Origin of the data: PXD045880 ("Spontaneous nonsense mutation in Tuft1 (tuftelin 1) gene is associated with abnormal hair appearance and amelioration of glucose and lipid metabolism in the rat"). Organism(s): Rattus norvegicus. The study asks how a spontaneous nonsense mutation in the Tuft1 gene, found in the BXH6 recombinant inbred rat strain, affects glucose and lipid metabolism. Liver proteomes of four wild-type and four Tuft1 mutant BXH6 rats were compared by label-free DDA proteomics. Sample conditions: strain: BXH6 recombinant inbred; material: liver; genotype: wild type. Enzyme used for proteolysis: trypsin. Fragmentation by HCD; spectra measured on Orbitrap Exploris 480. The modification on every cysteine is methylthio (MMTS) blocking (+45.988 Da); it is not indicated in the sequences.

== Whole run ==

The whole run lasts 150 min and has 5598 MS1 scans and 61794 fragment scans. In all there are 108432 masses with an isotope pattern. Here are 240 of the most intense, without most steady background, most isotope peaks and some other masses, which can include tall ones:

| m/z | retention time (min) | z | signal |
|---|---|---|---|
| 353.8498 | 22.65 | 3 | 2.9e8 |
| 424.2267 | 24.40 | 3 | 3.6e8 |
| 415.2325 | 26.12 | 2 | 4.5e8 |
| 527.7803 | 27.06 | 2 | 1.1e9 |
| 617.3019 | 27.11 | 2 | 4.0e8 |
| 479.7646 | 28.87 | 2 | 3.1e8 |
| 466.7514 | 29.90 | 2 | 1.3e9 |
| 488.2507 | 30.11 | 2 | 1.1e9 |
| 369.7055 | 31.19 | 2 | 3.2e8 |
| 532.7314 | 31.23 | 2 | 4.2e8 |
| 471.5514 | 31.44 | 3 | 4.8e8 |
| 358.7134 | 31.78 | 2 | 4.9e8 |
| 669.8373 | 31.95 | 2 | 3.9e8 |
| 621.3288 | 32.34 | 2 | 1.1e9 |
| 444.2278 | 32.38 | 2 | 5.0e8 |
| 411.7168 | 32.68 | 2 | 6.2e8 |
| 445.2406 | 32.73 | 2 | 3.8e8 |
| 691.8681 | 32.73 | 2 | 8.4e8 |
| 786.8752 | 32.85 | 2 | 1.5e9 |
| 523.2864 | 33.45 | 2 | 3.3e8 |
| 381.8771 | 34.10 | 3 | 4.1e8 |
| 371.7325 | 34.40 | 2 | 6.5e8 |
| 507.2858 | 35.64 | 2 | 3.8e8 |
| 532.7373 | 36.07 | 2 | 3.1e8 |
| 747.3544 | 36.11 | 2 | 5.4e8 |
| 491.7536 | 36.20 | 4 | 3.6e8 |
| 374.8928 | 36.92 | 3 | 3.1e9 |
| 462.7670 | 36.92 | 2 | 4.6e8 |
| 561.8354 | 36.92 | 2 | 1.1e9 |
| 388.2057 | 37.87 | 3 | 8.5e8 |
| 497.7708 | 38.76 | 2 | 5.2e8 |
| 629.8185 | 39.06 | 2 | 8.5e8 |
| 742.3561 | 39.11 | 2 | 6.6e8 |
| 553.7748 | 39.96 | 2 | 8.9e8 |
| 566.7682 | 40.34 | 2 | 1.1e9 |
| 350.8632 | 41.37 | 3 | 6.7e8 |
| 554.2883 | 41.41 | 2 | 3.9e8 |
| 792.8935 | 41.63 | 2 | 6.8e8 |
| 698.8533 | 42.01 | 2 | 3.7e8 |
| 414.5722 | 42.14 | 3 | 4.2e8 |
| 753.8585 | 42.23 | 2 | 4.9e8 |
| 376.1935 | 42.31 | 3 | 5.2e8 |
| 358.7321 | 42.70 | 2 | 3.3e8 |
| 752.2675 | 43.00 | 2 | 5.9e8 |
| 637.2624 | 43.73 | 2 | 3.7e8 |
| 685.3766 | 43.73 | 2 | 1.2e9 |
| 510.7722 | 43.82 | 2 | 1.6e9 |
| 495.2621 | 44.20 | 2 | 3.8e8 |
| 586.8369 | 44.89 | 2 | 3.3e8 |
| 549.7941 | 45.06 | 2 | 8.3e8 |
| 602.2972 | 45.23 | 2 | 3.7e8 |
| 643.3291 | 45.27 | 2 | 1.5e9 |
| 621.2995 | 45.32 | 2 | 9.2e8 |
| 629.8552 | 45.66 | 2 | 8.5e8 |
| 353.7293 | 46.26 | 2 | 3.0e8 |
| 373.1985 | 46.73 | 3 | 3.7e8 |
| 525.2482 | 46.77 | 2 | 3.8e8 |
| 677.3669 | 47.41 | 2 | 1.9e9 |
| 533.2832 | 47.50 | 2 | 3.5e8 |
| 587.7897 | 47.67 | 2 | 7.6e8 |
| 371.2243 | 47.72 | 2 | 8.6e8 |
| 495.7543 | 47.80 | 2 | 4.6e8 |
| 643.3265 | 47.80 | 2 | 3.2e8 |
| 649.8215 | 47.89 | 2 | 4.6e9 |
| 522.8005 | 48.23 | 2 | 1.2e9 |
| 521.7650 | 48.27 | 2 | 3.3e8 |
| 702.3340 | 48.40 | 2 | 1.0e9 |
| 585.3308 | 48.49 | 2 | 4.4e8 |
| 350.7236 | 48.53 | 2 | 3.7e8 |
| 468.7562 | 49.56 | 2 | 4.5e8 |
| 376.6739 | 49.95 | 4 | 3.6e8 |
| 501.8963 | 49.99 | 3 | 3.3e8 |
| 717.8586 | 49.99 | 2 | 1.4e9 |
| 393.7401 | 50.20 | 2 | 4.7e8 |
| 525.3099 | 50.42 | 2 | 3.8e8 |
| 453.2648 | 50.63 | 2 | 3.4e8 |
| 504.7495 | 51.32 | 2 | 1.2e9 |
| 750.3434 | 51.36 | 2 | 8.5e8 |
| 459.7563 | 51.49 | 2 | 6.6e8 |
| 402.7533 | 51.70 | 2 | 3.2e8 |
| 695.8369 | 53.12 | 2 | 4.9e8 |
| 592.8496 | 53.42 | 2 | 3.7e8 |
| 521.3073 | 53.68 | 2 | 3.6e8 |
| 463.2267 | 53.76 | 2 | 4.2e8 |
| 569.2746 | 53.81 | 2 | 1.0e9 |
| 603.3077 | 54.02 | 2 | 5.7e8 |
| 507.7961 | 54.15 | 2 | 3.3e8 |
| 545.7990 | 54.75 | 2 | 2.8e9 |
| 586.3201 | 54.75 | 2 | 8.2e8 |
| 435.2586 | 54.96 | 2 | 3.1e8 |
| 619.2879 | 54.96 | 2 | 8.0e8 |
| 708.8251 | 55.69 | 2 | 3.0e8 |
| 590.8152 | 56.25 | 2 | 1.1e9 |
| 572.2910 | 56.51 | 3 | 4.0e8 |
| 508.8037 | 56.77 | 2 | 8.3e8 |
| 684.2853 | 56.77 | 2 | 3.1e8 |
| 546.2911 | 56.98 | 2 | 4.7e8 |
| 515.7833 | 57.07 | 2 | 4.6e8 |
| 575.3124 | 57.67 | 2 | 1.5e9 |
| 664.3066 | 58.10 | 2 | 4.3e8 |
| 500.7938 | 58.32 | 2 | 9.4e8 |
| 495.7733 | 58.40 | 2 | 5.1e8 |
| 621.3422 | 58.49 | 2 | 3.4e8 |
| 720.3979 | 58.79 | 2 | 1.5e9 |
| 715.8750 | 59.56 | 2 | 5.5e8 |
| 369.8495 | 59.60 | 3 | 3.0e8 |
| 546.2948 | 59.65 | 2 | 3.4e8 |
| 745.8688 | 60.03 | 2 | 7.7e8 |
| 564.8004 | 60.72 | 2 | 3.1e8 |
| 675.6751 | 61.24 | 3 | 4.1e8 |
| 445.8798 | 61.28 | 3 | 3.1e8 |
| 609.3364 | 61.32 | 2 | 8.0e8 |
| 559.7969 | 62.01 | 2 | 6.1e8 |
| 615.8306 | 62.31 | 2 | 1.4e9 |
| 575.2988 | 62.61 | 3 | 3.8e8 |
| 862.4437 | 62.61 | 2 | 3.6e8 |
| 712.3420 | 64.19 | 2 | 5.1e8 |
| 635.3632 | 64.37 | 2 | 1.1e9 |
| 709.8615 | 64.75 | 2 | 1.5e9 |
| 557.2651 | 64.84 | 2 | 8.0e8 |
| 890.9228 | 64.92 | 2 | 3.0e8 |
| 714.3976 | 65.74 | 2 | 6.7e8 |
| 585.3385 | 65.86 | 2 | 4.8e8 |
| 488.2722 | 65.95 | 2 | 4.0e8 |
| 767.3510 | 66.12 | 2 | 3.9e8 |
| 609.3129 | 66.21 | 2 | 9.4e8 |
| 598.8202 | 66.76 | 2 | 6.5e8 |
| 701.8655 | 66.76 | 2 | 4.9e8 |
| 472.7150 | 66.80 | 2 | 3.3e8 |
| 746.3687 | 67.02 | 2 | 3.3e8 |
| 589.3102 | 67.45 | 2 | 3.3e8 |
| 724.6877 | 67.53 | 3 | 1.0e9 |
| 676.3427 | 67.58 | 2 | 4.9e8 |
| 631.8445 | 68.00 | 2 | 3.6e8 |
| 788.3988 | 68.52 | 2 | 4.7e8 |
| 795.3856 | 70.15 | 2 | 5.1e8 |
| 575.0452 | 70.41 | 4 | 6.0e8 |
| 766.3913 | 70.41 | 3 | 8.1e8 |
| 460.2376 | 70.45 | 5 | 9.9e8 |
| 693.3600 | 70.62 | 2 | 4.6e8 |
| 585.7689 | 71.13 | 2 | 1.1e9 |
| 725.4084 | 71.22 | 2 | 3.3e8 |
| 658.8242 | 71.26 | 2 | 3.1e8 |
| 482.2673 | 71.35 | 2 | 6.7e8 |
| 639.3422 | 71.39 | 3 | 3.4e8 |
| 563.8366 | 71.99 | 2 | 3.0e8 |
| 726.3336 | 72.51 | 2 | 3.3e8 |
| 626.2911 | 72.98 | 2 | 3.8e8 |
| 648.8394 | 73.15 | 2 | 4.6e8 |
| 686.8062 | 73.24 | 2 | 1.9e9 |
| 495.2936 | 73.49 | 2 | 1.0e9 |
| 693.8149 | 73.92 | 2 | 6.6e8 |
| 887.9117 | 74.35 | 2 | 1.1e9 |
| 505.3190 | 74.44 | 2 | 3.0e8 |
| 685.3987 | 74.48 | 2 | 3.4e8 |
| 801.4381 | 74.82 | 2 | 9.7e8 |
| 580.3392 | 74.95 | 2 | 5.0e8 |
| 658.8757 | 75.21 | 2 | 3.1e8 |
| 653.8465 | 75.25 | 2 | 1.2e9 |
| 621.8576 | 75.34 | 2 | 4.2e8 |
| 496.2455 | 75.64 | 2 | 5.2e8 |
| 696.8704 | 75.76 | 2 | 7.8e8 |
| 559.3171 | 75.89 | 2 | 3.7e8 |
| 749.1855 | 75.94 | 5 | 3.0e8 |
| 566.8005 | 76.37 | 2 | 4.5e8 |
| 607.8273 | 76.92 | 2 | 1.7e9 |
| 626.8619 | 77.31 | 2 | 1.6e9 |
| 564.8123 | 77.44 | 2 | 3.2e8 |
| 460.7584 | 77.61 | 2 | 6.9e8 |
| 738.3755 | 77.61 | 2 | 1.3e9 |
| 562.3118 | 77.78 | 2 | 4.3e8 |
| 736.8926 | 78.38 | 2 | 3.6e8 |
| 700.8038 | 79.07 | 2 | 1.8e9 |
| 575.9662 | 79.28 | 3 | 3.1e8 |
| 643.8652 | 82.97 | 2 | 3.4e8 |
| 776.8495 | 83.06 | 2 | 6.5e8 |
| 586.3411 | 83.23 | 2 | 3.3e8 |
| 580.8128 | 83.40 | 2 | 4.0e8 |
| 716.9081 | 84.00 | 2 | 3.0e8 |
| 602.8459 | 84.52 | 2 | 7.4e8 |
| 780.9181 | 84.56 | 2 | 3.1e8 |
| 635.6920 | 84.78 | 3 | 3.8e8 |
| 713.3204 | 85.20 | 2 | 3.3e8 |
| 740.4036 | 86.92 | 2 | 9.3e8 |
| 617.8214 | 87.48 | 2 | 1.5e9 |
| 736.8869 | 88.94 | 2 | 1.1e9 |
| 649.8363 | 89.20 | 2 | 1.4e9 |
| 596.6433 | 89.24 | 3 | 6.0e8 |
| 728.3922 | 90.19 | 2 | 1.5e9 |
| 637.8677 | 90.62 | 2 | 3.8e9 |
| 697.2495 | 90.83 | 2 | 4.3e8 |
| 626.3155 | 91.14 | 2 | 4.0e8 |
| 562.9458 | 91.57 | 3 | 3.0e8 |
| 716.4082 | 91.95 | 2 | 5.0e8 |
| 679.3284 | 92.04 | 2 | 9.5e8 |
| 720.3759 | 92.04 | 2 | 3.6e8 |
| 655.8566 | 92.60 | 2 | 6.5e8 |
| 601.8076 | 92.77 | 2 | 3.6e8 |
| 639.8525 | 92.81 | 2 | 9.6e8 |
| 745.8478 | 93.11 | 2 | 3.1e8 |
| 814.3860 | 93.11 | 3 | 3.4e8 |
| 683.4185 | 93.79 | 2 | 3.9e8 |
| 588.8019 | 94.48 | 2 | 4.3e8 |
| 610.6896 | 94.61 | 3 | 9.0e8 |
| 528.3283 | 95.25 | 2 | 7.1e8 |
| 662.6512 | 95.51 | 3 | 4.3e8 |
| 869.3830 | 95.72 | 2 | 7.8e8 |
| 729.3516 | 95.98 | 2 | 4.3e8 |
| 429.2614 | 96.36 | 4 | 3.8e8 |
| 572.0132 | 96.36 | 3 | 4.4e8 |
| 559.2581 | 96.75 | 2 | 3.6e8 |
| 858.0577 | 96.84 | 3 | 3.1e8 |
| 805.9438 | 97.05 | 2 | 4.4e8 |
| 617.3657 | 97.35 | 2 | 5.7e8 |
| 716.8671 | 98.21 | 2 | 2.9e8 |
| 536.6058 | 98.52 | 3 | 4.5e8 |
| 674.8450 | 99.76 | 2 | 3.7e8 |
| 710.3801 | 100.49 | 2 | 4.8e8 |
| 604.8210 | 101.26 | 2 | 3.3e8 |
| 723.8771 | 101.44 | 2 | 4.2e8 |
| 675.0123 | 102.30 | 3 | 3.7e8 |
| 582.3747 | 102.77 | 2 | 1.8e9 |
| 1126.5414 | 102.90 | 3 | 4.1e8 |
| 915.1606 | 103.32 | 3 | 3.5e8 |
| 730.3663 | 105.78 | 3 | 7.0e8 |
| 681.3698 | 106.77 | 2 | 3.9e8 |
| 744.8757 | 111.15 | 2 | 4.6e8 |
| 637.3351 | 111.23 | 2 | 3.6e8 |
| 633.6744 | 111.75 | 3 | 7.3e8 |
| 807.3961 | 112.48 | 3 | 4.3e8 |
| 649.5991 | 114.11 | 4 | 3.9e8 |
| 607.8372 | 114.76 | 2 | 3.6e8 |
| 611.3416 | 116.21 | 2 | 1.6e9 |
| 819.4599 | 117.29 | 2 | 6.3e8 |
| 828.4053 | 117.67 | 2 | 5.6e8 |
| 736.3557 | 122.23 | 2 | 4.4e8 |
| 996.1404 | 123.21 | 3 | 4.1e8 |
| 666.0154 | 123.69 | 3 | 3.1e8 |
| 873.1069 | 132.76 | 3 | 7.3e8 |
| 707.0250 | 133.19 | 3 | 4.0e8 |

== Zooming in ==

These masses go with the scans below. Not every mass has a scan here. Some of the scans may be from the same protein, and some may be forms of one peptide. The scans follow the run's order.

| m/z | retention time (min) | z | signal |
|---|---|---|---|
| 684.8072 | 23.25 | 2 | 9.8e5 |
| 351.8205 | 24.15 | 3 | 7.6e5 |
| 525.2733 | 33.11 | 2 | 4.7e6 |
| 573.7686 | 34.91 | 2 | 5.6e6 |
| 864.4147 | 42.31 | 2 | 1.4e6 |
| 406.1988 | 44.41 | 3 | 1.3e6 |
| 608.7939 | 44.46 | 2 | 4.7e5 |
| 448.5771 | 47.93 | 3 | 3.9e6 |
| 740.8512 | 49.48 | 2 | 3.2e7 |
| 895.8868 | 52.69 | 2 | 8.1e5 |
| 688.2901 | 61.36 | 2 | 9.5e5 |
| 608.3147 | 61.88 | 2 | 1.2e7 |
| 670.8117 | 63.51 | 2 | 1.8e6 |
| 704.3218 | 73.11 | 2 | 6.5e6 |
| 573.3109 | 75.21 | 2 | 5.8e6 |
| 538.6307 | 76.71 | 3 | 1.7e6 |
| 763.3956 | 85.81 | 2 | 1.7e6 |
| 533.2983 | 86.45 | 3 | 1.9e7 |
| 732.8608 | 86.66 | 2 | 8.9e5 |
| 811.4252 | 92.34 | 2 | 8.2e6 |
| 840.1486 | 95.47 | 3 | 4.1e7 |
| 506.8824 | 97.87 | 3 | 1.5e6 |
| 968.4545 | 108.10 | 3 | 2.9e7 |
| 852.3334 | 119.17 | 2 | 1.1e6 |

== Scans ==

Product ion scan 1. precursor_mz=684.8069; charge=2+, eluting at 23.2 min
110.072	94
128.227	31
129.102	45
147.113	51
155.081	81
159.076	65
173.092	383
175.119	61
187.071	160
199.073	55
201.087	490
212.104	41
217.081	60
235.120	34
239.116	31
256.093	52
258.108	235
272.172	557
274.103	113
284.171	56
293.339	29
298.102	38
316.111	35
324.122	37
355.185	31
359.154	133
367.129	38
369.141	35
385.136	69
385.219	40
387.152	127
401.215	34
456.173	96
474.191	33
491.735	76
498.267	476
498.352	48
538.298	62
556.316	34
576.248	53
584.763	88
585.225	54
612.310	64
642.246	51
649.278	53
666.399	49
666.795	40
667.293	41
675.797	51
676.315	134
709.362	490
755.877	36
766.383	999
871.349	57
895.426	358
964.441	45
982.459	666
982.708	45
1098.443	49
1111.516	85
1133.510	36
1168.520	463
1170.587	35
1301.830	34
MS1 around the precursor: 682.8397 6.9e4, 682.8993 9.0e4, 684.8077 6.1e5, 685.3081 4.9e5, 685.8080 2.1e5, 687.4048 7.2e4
Possible identities:
1. AEGESEGPNPEPR	very strong
Identified fragments: [(155.081, "int. GP"), (159.076, "int. EG-CO"), (173.092, "a2"), (175.119, "y1"), (187.071, "int. EG"), (199.073, "int. ES-H2O"), (201.087, "b2"), (212.104, "int. PN"), (217.081, "int. ES"), (256.093, "int. GES-H2O"), (258.108, "b3"), (272.172, "y2"), (274.103, "int. GES"), (355.185, "y6++"), (359.154, "a4"), (369.141, "b4-H2O"), (387.152, "b4"), (401.215, "y3"), (456.173, "b5-H2O"), (491.735, "y9++"), (498.267, "y4"), (576.248, "y11-NH3++"), (584.763, "y11++"), (612.310, "y5"), (649.278, "y12++"), (675.797, "precursor-H2O++"), (709.362, "y6"), (766.383, "y7"), (871.349, "b9"), (895.426, "y8"), (964.441, "y9-H2O"), (982.459, "y9"), (1168.520, "y11")]

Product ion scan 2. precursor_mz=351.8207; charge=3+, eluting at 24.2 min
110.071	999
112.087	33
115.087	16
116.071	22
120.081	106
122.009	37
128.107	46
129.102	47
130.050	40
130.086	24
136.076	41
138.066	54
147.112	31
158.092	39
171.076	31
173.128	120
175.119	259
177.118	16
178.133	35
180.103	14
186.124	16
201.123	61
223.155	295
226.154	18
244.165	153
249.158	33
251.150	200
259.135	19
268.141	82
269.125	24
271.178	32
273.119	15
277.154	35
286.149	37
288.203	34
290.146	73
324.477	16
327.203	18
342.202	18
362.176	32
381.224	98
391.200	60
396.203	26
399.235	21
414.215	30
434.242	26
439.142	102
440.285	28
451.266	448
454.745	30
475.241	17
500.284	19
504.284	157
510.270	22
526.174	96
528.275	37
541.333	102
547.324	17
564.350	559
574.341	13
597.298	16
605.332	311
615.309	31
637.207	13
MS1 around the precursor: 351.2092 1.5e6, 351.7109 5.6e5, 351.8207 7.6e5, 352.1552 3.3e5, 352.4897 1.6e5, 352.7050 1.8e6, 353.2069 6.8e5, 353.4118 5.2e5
Possible identities:
1. ERLESCDR	very strong
Identified fragments: [(112.087, "Imm-R-NH3"), (158.092, "y1-NH3"), (175.119, "y1"), (268.141, "b2-H2O"), (269.125, "b2-NH3"), (273.119, "y2-NH3"), (286.149, "b2"), (290.146, "y2"), (381.224, "b3-H2O"), (399.235, "b3"), (439.142, "y3"), (500.284, "a4"), (510.270, "b4-H2O"), (526.174, "y4"), (528.275, "b4"), (597.298, "b5-H2O"), (615.309, "b5"), (637.207, "y5-H2O")]

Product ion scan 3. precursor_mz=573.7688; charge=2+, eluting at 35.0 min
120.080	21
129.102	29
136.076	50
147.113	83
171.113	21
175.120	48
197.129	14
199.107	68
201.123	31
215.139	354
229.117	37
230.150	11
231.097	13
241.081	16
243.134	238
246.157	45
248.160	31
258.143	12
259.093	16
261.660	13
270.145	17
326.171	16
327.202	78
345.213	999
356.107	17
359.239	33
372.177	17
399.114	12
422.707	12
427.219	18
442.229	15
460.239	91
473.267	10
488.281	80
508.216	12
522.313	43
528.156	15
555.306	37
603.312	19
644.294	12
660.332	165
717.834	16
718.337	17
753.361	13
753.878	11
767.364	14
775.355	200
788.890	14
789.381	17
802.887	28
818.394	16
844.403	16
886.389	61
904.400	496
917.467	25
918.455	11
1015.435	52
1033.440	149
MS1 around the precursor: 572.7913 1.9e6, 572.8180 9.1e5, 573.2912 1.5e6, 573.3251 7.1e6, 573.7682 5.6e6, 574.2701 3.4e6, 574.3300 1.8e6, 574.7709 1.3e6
Possible identities:
1. LEEDGDELAR	very strong
Identified fragments: [(175.120, "y1"), (215.139, "a2"), (231.097, "int. EE-CO"), (241.081, "int. EE-H2O"), (243.134, "b2"), (246.157, "y2"), (259.093, "int. EE"), (359.239, "y3"), (372.177, "b3"), (488.281, "y4"), (508.216, "y9-H2O++"), (603.312, "y5"), (660.332, "y6"), (775.355, "y7"), (886.389, "y8-H2O"), (904.400, "y8"), (1015.435, "y9-H2O"), (1033.440, "y9")]

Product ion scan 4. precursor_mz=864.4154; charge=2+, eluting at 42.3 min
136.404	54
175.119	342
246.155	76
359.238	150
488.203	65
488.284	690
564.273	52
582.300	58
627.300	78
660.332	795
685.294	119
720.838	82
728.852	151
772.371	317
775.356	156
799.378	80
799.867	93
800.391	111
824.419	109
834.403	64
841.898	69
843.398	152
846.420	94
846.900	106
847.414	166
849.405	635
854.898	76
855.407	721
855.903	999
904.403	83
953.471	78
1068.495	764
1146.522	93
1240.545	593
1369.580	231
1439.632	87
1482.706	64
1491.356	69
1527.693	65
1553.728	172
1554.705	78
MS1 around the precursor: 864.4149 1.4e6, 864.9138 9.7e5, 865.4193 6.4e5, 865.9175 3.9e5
Relative to scan 3, this peptide measures about 581.29 Da heavier. Shared peaks include scan 3's y1, y2, y3, y4, y6, y7 and y8. Shifted by that mass: that scan's b2 to 824.419 (b8 here), b3 to 953.471 (b9 here).
Possible identities:
1. SPSPGRLEEDGDELAR	very strong
Identified fragments: [(175.119, "y1"), (246.155, "y2"), (359.238, "y3"), (488.284, "y4"), (582.300, "b6"), (660.332, "y6"), (685.294, "b13++"), (728.852, "y13++"), (772.371, "y14++"), (775.356, "y7"), (824.419, "b8"), (855.407, "precursor-H2O++"), (855.903, "precursor-NH3++"), (904.403, "y8"), (953.471, "b9"), (1068.495, "b10"), (1146.522, "y10"), (1240.545, "b12"), (1369.580, "b13"), (1553.728, "b15")]

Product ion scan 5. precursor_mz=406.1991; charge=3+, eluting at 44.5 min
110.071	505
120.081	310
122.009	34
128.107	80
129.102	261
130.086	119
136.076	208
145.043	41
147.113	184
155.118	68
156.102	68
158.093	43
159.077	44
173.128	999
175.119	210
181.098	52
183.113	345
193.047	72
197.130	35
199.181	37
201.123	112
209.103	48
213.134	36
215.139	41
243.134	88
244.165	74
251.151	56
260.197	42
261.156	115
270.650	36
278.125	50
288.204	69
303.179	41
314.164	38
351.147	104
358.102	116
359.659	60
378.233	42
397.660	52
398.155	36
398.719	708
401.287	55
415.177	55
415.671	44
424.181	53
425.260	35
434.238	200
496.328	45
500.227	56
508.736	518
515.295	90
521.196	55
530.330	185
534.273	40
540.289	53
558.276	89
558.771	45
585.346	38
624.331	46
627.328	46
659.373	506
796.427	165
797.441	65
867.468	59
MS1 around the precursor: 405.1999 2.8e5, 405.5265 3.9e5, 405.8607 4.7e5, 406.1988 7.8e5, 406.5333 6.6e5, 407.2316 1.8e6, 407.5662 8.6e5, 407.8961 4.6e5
Possible identities:
1. TVCAHEELLR	very strong
Identified fragments: [(110.071, "Imm-H"), (158.093, "y1-NH3"), (173.128, "a2"), (175.119, "y1"), (183.113, "b2-H2O"), (201.123, "b2"), (209.103, "int. AH"), (215.139, "int. EL-CO"), (243.134, "int. EL"), (288.204, "y2"), (358.102, "int. CAH"), (398.719, "y6++"), (401.287, "y3"), (434.238, "y7++"), (500.227, "y8-NH3++"), (508.736, "y8++"), (530.330, "y4"), (558.276, "y9++"), (659.373, "y5"), (796.427, "y6"), (867.468, "y7")]

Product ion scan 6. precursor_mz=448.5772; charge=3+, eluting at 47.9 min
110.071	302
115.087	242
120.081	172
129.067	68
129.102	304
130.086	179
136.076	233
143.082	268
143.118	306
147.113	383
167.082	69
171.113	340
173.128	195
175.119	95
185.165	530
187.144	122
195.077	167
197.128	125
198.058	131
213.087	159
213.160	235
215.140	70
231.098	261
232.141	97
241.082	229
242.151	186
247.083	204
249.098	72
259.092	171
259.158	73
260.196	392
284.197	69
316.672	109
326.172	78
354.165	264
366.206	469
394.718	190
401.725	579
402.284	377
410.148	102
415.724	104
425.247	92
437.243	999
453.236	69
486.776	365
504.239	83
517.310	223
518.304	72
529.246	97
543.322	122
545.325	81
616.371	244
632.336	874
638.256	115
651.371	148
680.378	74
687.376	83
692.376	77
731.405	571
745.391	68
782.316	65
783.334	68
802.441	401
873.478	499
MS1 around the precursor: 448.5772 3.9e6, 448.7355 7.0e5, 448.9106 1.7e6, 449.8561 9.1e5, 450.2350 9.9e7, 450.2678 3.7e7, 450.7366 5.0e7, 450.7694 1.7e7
Possible identities:
1. EELVAAVDDVRK	very strong
Identified fragments: [(115.087, "int. AA-CO"), (129.102, "y1-H2O"), (130.086, "y1-NH3"), (143.082, "int. AA"), (143.118, "int. VA-CO"), (147.113, "y1"), (171.113, "int. VA"), (185.165, "int. LV-CO"), (213.160, "int. LV"), (231.098, "a2"), (241.082, "b2-H2O"), (242.151, "int. VAA"), (259.092, "b2"), (259.158, "y4++"), (284.197, "int. LVA"), (316.672, "y5++"), (354.165, "b3-H2O"), (366.206, "y6++"), (401.725, "y7++"), (402.284, "y3"), (437.243, "y8++"), (453.236, "b4-H2O"), (486.776, "y9++"), (517.310, "y4"), (543.322, "y10++"), (632.336, "y5"), (731.405, "y6"), (802.441, "y7"), (873.478, "y8")]

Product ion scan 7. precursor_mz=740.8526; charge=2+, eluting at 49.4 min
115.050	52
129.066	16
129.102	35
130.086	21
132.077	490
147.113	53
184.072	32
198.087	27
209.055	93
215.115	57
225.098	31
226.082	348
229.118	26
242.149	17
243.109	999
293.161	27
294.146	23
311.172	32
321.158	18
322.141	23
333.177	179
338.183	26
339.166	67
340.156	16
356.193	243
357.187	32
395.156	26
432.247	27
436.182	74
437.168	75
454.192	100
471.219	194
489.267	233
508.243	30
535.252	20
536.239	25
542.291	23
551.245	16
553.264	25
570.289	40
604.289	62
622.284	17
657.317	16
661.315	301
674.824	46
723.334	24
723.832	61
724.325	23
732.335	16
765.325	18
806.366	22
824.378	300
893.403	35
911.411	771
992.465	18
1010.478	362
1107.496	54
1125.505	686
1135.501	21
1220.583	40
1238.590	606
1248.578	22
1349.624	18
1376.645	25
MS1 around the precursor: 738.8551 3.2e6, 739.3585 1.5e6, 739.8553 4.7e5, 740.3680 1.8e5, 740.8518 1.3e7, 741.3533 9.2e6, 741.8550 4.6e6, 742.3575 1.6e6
Possible identities:
1. NQLDVSYGDGVGEK	very strong
Identified fragments: [(129.102, "y1-H2O"), (130.086, "y1-NH3"), (147.113, "y1"), (215.115, "a2"), (225.098, "b2-H2O"), (226.082, "b2-NH3"), (229.118, "int. LD"), (242.149, "int. QL"), (243.109, "b2"), (333.177, "y3"), (338.183, "b3-H2O"), (339.166, "b3-NH3"), (356.193, "b3"), (432.247, "y4"), (454.192, "b4-NH3"), (471.219, "b4"), (489.267, "y5"), (542.291, "a5"), (553.264, "b5-NH3"), (570.289, "b5"), (604.289, "y6"), (657.317, "b6"), (661.315, "y7"), (674.824, "y13-H2O++"), (732.335, "precursor-NH3++"), (806.366, "y8-H2O"), (824.378, "y8"), (893.403, "y9-H2O"), (911.411, "y9"), (992.465, "y10-H2O"), (1010.478, "y10"), (1107.496, "y11-H2O"), (1125.505, "y11"), (1220.583, "y12-H2O"), (1238.590, "y12"), (1349.624, "y13-NH3")]

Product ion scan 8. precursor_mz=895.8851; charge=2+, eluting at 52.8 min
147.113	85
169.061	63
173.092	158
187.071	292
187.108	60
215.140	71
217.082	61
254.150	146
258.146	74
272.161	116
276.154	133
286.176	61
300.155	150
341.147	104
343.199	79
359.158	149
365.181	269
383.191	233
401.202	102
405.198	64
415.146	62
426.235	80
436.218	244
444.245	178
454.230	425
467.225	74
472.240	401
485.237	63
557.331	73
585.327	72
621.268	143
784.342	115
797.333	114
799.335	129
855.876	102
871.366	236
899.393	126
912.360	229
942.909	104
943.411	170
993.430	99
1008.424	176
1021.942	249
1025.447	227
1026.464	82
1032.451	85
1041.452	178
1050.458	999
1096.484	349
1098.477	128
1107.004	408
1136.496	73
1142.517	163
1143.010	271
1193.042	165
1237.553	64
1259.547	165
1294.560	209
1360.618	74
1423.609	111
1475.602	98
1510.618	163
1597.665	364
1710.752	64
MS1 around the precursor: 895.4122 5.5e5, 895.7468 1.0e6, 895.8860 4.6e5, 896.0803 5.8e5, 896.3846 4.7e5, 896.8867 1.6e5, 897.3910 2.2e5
Possible identities:
1. VSEDTYALDSESSMEK	very strong
Identified fragments: [(147.113, "y1"), (187.108, "b2"), (258.146, "y2-H2O"), (276.154, "y2"), (621.268, "y11-H2O++"), (797.333, "y7"), (912.360, "y8"), (1008.424, "y9-NH3"), (1025.447, "y9"), (1096.484, "y10"), (1259.547, "y11")]

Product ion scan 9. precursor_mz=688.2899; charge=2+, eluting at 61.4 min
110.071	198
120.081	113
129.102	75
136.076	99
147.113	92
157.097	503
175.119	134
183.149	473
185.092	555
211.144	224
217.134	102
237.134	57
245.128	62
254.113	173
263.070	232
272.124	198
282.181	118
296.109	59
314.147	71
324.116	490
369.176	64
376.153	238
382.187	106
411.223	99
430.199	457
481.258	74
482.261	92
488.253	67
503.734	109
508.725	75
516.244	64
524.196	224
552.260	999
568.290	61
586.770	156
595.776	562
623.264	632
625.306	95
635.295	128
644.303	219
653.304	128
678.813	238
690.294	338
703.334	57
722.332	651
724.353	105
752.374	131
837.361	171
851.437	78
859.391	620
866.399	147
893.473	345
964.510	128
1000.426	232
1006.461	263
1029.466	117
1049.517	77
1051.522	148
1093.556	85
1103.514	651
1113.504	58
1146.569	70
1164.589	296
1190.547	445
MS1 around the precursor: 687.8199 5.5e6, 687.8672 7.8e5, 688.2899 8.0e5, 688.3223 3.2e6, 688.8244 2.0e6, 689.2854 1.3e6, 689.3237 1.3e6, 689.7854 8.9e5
Possible identities:
1. M[+15.9949]DIYFPDEDSK	strong
Identified fragments: [(120.081, "Imm-F"), (129.102, "y1-H2O"), (136.076, "Imm-Y"), (147.113, "y1"), (263.070, "b2"), (376.153, "b3"), (690.294, "y6"), (837.361, "y7"), (1000.426, "y8"), (1113.504, "y9")]
Probably mixed in: SPSPFHVVAECR (2+), giving y1 175.119, b2 185.092, b3 272.124, y2 324.116, b4 369.176, b5 516.244, y4 524.196, y5 623.264, b6 653.304, y6 722.332, b7 752.374, b8 851.437, y7 859.391, y8 1006.461, b10 1051.522, y9 1103.514, y10 1190.547

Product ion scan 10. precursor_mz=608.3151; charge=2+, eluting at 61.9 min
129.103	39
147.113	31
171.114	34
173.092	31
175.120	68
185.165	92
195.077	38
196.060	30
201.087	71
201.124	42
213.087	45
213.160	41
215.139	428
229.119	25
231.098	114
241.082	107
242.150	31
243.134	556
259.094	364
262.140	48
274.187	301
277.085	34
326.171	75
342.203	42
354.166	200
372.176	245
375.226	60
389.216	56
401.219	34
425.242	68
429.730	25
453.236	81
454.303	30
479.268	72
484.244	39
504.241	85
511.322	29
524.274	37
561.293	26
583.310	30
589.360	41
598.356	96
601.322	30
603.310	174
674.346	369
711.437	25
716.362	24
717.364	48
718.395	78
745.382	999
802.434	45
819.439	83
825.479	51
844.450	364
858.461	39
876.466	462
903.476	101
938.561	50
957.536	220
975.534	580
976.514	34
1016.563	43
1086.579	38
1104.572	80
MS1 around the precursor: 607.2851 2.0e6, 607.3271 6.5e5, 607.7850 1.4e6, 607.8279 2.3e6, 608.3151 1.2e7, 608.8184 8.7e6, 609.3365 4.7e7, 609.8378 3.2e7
Relative to scan 6, this peptide measures about 128.09 Da lighter. Recurring here: scan 6's b2. Moved by the same mass: that scan's y3 to 274.187 (y2 here), y4 to 389.216 (y3 here), y5 to 504.241 (y4 here), y6 to 603.310 (y5 here), y7 to 674.346 (y6 here).
Possible identities:
1. EELVAAVDDVR	very strong
Identified fragments: [(171.114, "int. VA"), (175.120, "y1"), (185.165, "int. LV-CO"), (213.160, "int. LV"), (215.139, "int. EL-CO"), (231.098, "a2"), (241.082, "b2-H2O"), (242.150, "int. VAA"), (243.134, "int. EL"), (259.094, "b2"), (274.187, "y2"), (342.203, "int. ELV"), (354.166, "b3-H2O"), (372.176, "b3"), (389.216, "y3"), (453.236, "b4-H2O"), (479.268, "y9++"), (504.241, "y4"), (524.274, "b5-H2O"), (603.310, "y5"), (674.346, "y6"), (745.382, "y7"), (844.450, "y8"), (957.536, "y9"), (1086.579, "y10")]

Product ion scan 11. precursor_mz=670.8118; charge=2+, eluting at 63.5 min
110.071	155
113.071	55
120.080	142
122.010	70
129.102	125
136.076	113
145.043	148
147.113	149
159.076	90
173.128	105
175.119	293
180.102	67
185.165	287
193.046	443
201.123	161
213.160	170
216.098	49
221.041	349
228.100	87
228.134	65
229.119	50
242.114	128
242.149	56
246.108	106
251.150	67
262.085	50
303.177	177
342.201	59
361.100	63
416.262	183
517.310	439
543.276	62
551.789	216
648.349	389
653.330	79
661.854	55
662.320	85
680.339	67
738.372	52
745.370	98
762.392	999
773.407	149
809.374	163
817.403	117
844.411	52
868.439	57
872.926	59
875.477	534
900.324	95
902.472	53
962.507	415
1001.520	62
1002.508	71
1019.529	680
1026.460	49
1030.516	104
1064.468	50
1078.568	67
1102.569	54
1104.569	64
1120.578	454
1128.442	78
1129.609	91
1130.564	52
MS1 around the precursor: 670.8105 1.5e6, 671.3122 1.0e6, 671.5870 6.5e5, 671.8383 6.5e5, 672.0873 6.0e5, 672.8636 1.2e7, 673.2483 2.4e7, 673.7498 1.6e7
Possible identities:
1. ACTGSLNMTLQR	very strong
Identified fragments: [(159.076, "int. TG"), (173.128, "int. SL-CO"), (175.119, "y1"), (193.046, "a2"), (201.123, "int. SL"), (221.041, "b2"), (228.100, "int. TGS-H2O"), (228.134, "int. LN"), (242.149, "int. LQ"), (246.108, "int. TGS"), (303.177, "y2"), (361.100, "b4-H2O"), (416.262, "y3"), (517.310, "y4"), (551.789, "y10-H2O++"), (648.349, "y5"), (745.370, "y6-NH3"), (762.392, "y6"), (875.477, "y7"), (962.507, "y8"), (1001.520, "y9-H2O"), (1002.508, "y9-NH3"), (1019.529, "y9"), (1102.569, "y10-H2O"), (1120.578, "y10")]

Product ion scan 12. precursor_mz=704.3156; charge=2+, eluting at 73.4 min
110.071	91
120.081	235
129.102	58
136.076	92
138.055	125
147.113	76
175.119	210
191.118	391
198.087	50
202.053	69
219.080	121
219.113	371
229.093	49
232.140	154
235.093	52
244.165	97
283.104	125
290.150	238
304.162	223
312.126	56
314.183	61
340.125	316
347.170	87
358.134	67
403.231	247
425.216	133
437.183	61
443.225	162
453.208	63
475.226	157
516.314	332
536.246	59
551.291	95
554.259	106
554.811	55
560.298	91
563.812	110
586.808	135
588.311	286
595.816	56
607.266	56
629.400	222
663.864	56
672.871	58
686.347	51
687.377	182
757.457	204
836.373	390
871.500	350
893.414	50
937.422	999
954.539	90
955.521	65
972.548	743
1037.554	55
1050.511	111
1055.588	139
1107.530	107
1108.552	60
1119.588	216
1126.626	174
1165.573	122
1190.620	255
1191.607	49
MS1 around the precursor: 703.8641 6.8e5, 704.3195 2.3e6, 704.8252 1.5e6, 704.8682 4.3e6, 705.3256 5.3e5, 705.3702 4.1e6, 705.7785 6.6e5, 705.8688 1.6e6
Possible identities:
1. EGGGGITCVLQDGR	strong
Identified fragments: [(175.119, "y1"), (229.093, "int. GGGG"), (232.140, "y2"), (283.104, "b4-H2O"), (340.125, "b5-H2O"), (347.170, "y3"), (358.134, "b5"), (453.208, "b6-H2O"), (475.226, "y4"), (554.259, "y10++"), (588.311, "y5"), (687.377, "y6"), (836.373, "y7"), (937.422, "y8"), (1050.511, "y9"), (1107.530, "y10")]
Probably mixed in: AFAM[+15.9949]TNQILVER (2+), giving b2 219.113, b3 290.150, y2 304.162, y3 403.231, b4 437.183, y4 516.314, y5 629.400, y6 757.457, y7 871.500, b8 893.414, y8 972.548, y9 1119.588, y10 1190.620

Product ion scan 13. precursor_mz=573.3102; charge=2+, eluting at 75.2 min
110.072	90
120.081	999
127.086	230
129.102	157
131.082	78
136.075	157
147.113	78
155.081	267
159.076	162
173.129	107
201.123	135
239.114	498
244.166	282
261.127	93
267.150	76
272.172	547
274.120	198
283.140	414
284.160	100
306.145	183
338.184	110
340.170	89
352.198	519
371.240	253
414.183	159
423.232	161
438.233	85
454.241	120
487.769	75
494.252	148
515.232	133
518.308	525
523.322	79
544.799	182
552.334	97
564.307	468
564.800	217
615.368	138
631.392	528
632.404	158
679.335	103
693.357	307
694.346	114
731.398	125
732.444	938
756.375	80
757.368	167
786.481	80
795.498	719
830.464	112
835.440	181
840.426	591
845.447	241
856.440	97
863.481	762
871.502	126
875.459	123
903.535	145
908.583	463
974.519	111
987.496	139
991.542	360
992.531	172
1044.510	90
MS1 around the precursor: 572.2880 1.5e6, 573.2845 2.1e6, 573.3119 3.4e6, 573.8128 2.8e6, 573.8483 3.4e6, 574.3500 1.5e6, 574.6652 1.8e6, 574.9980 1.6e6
Possible identities:
1. GPQMTLFVPR	very strong
Identified fragments: [(120.081, "Imm-F"), (127.086, "a2"), (155.081, "b2"), (272.172, "y2"), (283.140, "b3"), (371.240, "y3"), (414.183, "b4"), (515.232, "b5"), (518.308, "y4"), (544.799, "y9++"), (564.307, "precursor-H2O++"), (564.800, "precursor-NH3++"), (631.392, "y5"), (732.444, "y6"), (757.368, "b7-H2O"), (856.440, "b8-H2O"), (863.481, "y7"), (974.519, "y8-NH3"), (991.542, "y8")]
Probably mixed in: TGFFEFQAAK (2+), giving y1 147.113, b2 159.076, b3 306.145, y6 693.357, y7 840.426, y8 987.496, y9 1044.510

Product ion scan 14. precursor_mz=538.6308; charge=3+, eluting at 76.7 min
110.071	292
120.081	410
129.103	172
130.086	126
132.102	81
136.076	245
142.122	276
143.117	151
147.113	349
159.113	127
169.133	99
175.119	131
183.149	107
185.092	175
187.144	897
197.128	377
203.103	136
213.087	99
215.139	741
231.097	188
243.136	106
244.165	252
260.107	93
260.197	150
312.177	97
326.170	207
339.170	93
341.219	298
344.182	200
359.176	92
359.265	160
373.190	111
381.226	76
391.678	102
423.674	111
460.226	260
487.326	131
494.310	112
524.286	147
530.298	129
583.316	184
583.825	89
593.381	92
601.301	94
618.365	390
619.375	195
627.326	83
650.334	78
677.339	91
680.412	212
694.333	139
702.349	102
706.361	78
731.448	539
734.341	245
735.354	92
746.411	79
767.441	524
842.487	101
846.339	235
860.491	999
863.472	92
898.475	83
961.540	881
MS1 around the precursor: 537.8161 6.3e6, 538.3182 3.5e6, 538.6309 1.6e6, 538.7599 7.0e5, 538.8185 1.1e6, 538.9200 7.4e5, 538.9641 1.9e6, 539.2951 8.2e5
Possible identities:
1. LPFTAM[+15.9949]GISSVIHPK	very strong
Identified fragments: [(110.071, "Imm-H"), (120.081, "Imm-F"), (129.103, "y1-H2O"), (130.086, "y1-NH3"), (147.113, "y1"), (183.149, "a2"), (244.165, "y2"), (381.226, "y3"), (494.310, "y4"), (530.298, "b5"), (593.381, "y5"), (677.339, "b6"), (680.412, "y6"), (767.441, "y7")]

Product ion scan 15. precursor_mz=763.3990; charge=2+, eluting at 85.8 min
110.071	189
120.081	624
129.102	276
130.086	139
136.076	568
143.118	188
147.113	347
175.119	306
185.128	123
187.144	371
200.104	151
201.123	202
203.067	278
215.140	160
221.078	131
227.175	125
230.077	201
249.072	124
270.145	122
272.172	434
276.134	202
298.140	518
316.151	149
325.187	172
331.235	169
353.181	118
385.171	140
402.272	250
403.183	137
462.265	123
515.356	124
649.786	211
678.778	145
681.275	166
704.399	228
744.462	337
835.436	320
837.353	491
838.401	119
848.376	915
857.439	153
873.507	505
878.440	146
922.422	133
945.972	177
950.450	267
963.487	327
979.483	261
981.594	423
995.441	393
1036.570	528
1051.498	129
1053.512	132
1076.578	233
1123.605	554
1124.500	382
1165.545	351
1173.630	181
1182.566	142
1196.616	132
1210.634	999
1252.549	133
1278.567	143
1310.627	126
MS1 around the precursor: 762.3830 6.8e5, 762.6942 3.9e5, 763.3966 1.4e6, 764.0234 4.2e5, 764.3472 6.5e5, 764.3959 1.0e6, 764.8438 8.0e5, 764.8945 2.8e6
Possible identities:
1. DSISSYETQIAALK	strong
Identified fragments: [(129.102, "y1-H2O"), (130.086, "y1-NH3"), (136.076, "Imm-Y"), (147.113, "y1"), (203.067, "b2"), (298.140, "b3-H2O"), (316.151, "b3"), (331.235, "y3"), (385.171, "b4-H2O"), (402.272, "y4"), (403.183, "b4"), (515.356, "y5"), (744.462, "y7"), (873.507, "y8"), (1036.570, "y9"), (1123.605, "y10"), (1210.634, "y11")]

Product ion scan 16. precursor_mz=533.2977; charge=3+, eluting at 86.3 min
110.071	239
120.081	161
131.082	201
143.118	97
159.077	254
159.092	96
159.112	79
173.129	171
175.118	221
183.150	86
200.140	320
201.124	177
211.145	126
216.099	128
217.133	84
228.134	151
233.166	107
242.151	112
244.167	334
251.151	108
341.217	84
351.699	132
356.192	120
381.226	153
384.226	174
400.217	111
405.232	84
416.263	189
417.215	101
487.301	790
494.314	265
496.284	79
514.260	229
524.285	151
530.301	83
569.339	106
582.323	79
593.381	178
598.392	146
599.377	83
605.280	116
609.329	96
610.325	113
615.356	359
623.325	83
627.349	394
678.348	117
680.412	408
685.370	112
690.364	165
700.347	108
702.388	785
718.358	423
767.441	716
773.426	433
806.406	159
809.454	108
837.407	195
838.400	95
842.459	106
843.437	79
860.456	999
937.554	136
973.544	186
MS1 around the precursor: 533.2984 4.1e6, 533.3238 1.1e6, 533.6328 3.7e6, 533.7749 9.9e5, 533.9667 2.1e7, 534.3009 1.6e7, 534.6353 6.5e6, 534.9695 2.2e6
Relative to scan 14, the neutral mass is about 16.00 Da lighter. Shared peaks include scan 14's b5, y2, y3, y4, y5, y6 and y7.
Possible identities:
1. LPFTAMGISSVIHPK	very strong
Identified fragments: [(110.071, "Imm-H"), (120.081, "Imm-F"), (183.150, "a2"), (211.145, "b2"), (244.167, "y2"), (381.226, "y3"), (384.226, "y7++"), (417.215, "int. PFTA"), (494.314, "y4"), (530.301, "b5"), (593.381, "y5"), (605.280, "int. PFTAMG"), (680.412, "y6"), (685.370, "y13-H2O++"), (690.364, "a7"), (700.347, "b7-H2O"), (718.358, "b7"), (767.441, "y7"), (937.554, "y9")]
Probably mixed in: ASLQNLLSASQAQLR (3+), giving b2 159.077, y1 175.118, y3 416.263, y4 487.301, b5 514.260, y5 615.356, b6 627.349, y6 702.388, y7 773.426, y8 860.456, y9 973.544

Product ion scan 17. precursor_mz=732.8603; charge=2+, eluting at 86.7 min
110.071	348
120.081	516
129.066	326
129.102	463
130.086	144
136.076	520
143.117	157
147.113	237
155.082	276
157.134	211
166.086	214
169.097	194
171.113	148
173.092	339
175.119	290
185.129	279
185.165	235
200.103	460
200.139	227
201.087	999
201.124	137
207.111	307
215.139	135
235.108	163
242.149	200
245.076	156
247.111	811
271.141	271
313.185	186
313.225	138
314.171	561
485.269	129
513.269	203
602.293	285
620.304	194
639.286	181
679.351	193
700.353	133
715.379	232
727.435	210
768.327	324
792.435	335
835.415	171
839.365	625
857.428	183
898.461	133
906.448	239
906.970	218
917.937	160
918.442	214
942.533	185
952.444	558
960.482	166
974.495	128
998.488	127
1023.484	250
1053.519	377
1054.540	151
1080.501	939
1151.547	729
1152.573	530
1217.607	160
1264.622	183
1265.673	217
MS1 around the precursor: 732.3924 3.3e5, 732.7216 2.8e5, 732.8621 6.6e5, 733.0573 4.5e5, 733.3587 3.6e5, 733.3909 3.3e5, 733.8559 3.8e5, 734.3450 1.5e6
Possible identities:
1. AELAGALAEMETMK	very strong
Identified fragments: [(129.102, "y1-H2O"), (130.086, "y1-NH3"), (147.113, "y1"), (173.092, "a2"), (200.103, "int. AGA"), (201.087, "b2"), (242.149, "int. LAG"), (313.185, "int. LAGA"), (314.171, "b3"), (485.269, "a6"), (513.269, "b6"), (639.286, "y5"), (768.327, "y6"), (839.365, "y7"), (952.444, "y8"), (1023.484, "y9"), (1080.501, "y10"), (1151.547, "y11"), (1264.622, "y12")]

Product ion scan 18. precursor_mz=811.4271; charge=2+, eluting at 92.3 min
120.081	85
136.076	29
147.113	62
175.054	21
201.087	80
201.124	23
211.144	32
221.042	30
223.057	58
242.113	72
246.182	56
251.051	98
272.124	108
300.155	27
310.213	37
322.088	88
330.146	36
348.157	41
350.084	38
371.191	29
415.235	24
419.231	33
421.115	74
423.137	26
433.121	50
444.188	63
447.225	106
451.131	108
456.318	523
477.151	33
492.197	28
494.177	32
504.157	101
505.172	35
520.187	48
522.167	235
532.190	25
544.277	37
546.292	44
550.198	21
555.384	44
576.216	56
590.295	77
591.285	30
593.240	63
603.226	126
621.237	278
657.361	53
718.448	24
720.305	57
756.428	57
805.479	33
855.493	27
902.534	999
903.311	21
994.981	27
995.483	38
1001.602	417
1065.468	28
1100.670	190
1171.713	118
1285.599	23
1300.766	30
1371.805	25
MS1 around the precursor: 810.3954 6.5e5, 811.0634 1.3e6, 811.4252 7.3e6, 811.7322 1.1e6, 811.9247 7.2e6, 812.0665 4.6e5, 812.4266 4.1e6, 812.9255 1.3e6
Possible identities:
1. TCAEAVVPSYVPIVK	very strong
Identified fragments: [(136.076, "Imm-Y"), (147.113, "y1"), (201.087, "int. AE"), (211.144, "int. PI"), (221.042, "int. CA"), (223.057, "a2"), (246.182, "y2"), (251.051, "b2"), (272.124, "int. AEA"), (300.155, "int. EAV"), (310.213, "int. VPI"), (322.088, "b3"), (330.146, "int. PSY-H2O"), (348.157, "int. PSY"), (350.084, "int. CAE"), (371.191, "int. AEAV"), (423.137, "a4"), (433.121, "b4-H2O"), (447.225, "int. VPSY"), (451.131, "b4"), (456.318, "y4"), (494.177, "a5"), (504.157, "b5-H2O"), (522.167, "b5"), (544.277, "int. PSYVP"), (555.384, "y5"), (593.240, "a6"), (603.226, "b6-H2O"), (621.237, "b6"), (657.361, "int. PSYVPI"), (718.448, "y6"), (720.305, "b7"), (805.479, "y7"), (902.534, "y8"), (1001.602, "y9"), (1100.670, "y10"), (1171.713, "y11")]

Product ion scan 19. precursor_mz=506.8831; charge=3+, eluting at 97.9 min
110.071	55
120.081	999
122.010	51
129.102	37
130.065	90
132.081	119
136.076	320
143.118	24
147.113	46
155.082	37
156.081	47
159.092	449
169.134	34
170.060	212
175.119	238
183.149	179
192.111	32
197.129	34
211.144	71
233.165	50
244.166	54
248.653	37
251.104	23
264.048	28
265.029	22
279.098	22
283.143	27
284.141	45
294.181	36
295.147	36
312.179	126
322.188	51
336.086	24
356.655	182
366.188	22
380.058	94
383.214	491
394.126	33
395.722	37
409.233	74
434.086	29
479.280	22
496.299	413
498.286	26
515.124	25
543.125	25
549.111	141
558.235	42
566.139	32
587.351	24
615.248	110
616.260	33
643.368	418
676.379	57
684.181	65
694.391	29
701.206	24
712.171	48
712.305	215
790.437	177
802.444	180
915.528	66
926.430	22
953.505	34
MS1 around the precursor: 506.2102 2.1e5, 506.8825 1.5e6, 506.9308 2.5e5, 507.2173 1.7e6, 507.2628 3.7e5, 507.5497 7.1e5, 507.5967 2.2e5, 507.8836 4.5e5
Possible identities:
1. WCDDYFFIAHR	very strong
Identified fragments: [(110.071, "Imm-H"), (120.081, "Imm-F"), (136.076, "Imm-Y"), (159.092, "Imm-W"), (175.119, "y1"), (192.111, "y3++"), (248.653, "y4++"), (251.104, "int. DY-CO"), (279.098, "int. DY"), (295.147, "int. FF"), (312.179, "y2"), (322.188, "y5++"), (336.086, "b2"), (366.188, "y3-NH3"), (380.058, "int. CDD"), (383.214, "y3"), (394.126, "int. DDY"), (395.722, "y6++"), (496.299, "y4"), (543.125, "int. CDDY"), (566.139, "b4"), (643.368, "y5"), (790.437, "y6"), (953.505, "y7")]

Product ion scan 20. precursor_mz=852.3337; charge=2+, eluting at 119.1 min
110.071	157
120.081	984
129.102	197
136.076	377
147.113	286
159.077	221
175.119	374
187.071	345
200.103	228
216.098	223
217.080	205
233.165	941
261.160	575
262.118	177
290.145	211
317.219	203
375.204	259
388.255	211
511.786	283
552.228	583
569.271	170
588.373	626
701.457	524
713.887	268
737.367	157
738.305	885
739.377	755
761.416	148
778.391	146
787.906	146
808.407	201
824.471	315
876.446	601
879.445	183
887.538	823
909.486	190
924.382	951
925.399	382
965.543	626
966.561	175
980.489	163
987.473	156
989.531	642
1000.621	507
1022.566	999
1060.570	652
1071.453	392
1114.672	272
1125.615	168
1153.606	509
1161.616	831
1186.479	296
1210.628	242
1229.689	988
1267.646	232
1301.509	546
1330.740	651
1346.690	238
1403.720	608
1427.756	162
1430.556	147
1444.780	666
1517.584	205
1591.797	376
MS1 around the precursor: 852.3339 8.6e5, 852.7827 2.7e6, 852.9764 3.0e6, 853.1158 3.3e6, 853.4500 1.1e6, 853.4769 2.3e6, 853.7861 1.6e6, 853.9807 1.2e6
Possible identities:
1. GESEDDFWWCIDR	very strong
Identified fragments: [(120.081, "Imm-F"), (159.077, "a2"), (175.119, "y1"), (187.071, "b2"), (290.145, "y2"), (552.228, "y4"), (738.305, "y5"), (924.382, "y6"), (1071.453, "y7"), (1186.479, "y8"), (1301.509, "y9"), (1430.556, "y10"), (1517.584, "y11")]

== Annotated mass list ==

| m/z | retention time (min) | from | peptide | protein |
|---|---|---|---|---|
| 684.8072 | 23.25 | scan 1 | AEGESEGPNPEPR | Srsf4 |
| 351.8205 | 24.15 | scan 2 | ERLESCDR | Uqcrh |
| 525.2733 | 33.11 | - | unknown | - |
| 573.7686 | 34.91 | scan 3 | LEEDGDELAR | Cpox |
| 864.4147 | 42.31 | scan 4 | SPSPGRLEEDGDELAR | Cpox |
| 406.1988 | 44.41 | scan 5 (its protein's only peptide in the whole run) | TVCAHEELLR | Mfap2 (rests on one peptide) |
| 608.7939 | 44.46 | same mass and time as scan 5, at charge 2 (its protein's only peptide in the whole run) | TVCAHEELLR | Mfap2 (rests on one peptide) |
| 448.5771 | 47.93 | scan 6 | EELVAAVDDVRK | Ctnna1 |
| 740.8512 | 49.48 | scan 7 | NQLDVSYGDGVGEK | Afmid |
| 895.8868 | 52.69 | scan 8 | VSEDTYALDSESSMEK | Pes1 |
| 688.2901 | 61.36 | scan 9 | M[+15.9949]DIYFPDEDSK | Afmid |
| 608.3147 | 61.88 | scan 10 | EELVAAVDDVR | Ctnna1 |
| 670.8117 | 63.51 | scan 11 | ACTGSLNMTLQR | Pdlim5 |
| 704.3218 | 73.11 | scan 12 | EGGGGITCVLQDGR | Cpox |
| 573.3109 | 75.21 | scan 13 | GPQMTLFVPR | Glb1 |
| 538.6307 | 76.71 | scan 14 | LPFTAM[+15.9949]GISSVIHPK | Cpox |
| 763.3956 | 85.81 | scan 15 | DSISSYETQIAALK | Rabep2 |
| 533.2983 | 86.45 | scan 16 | LPFTAMGISSVIHPK | Cpox |
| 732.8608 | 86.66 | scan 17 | AELAGALAEMETMK | Rabep2 |
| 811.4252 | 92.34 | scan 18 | TCAEAVVPSYVPIVK | Cpox |
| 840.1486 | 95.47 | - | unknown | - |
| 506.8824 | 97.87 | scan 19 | WCDDYFFIAHR | Cpox |
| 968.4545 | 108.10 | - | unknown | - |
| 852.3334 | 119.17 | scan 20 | GESEDDFWWCIDR | Ahcyl1 |

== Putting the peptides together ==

- Scans 3, 4, 12, 14, 16, 18 and 19: 6 peptides of Oxygen-dependent coproporphyrinogen-III oxidase, mitochondrial (Cpox, Q3B7D0). These scans cover residues 99-114, 174-187, 225-239, 307-317 and 345-359 of its 443 residues.
- Scans 6 and 10: 2 peptides of Catenin alpha-1 (Ctnna1, Q5U302). These scans cover residues 102-113 of its 922 residues.
- Scans 7 and 9: 2 peptides of Kynurenine formamidase (Afmid, M0RC77). These scans cover residues 61-85 of its 306 residues.
- Scans 15 and 17: 2 peptides of Rab GTPase-binding effector protein 2 (Rabep2, Q62835). These scans cover residues 32-45 and 79-92 of its 554 residues.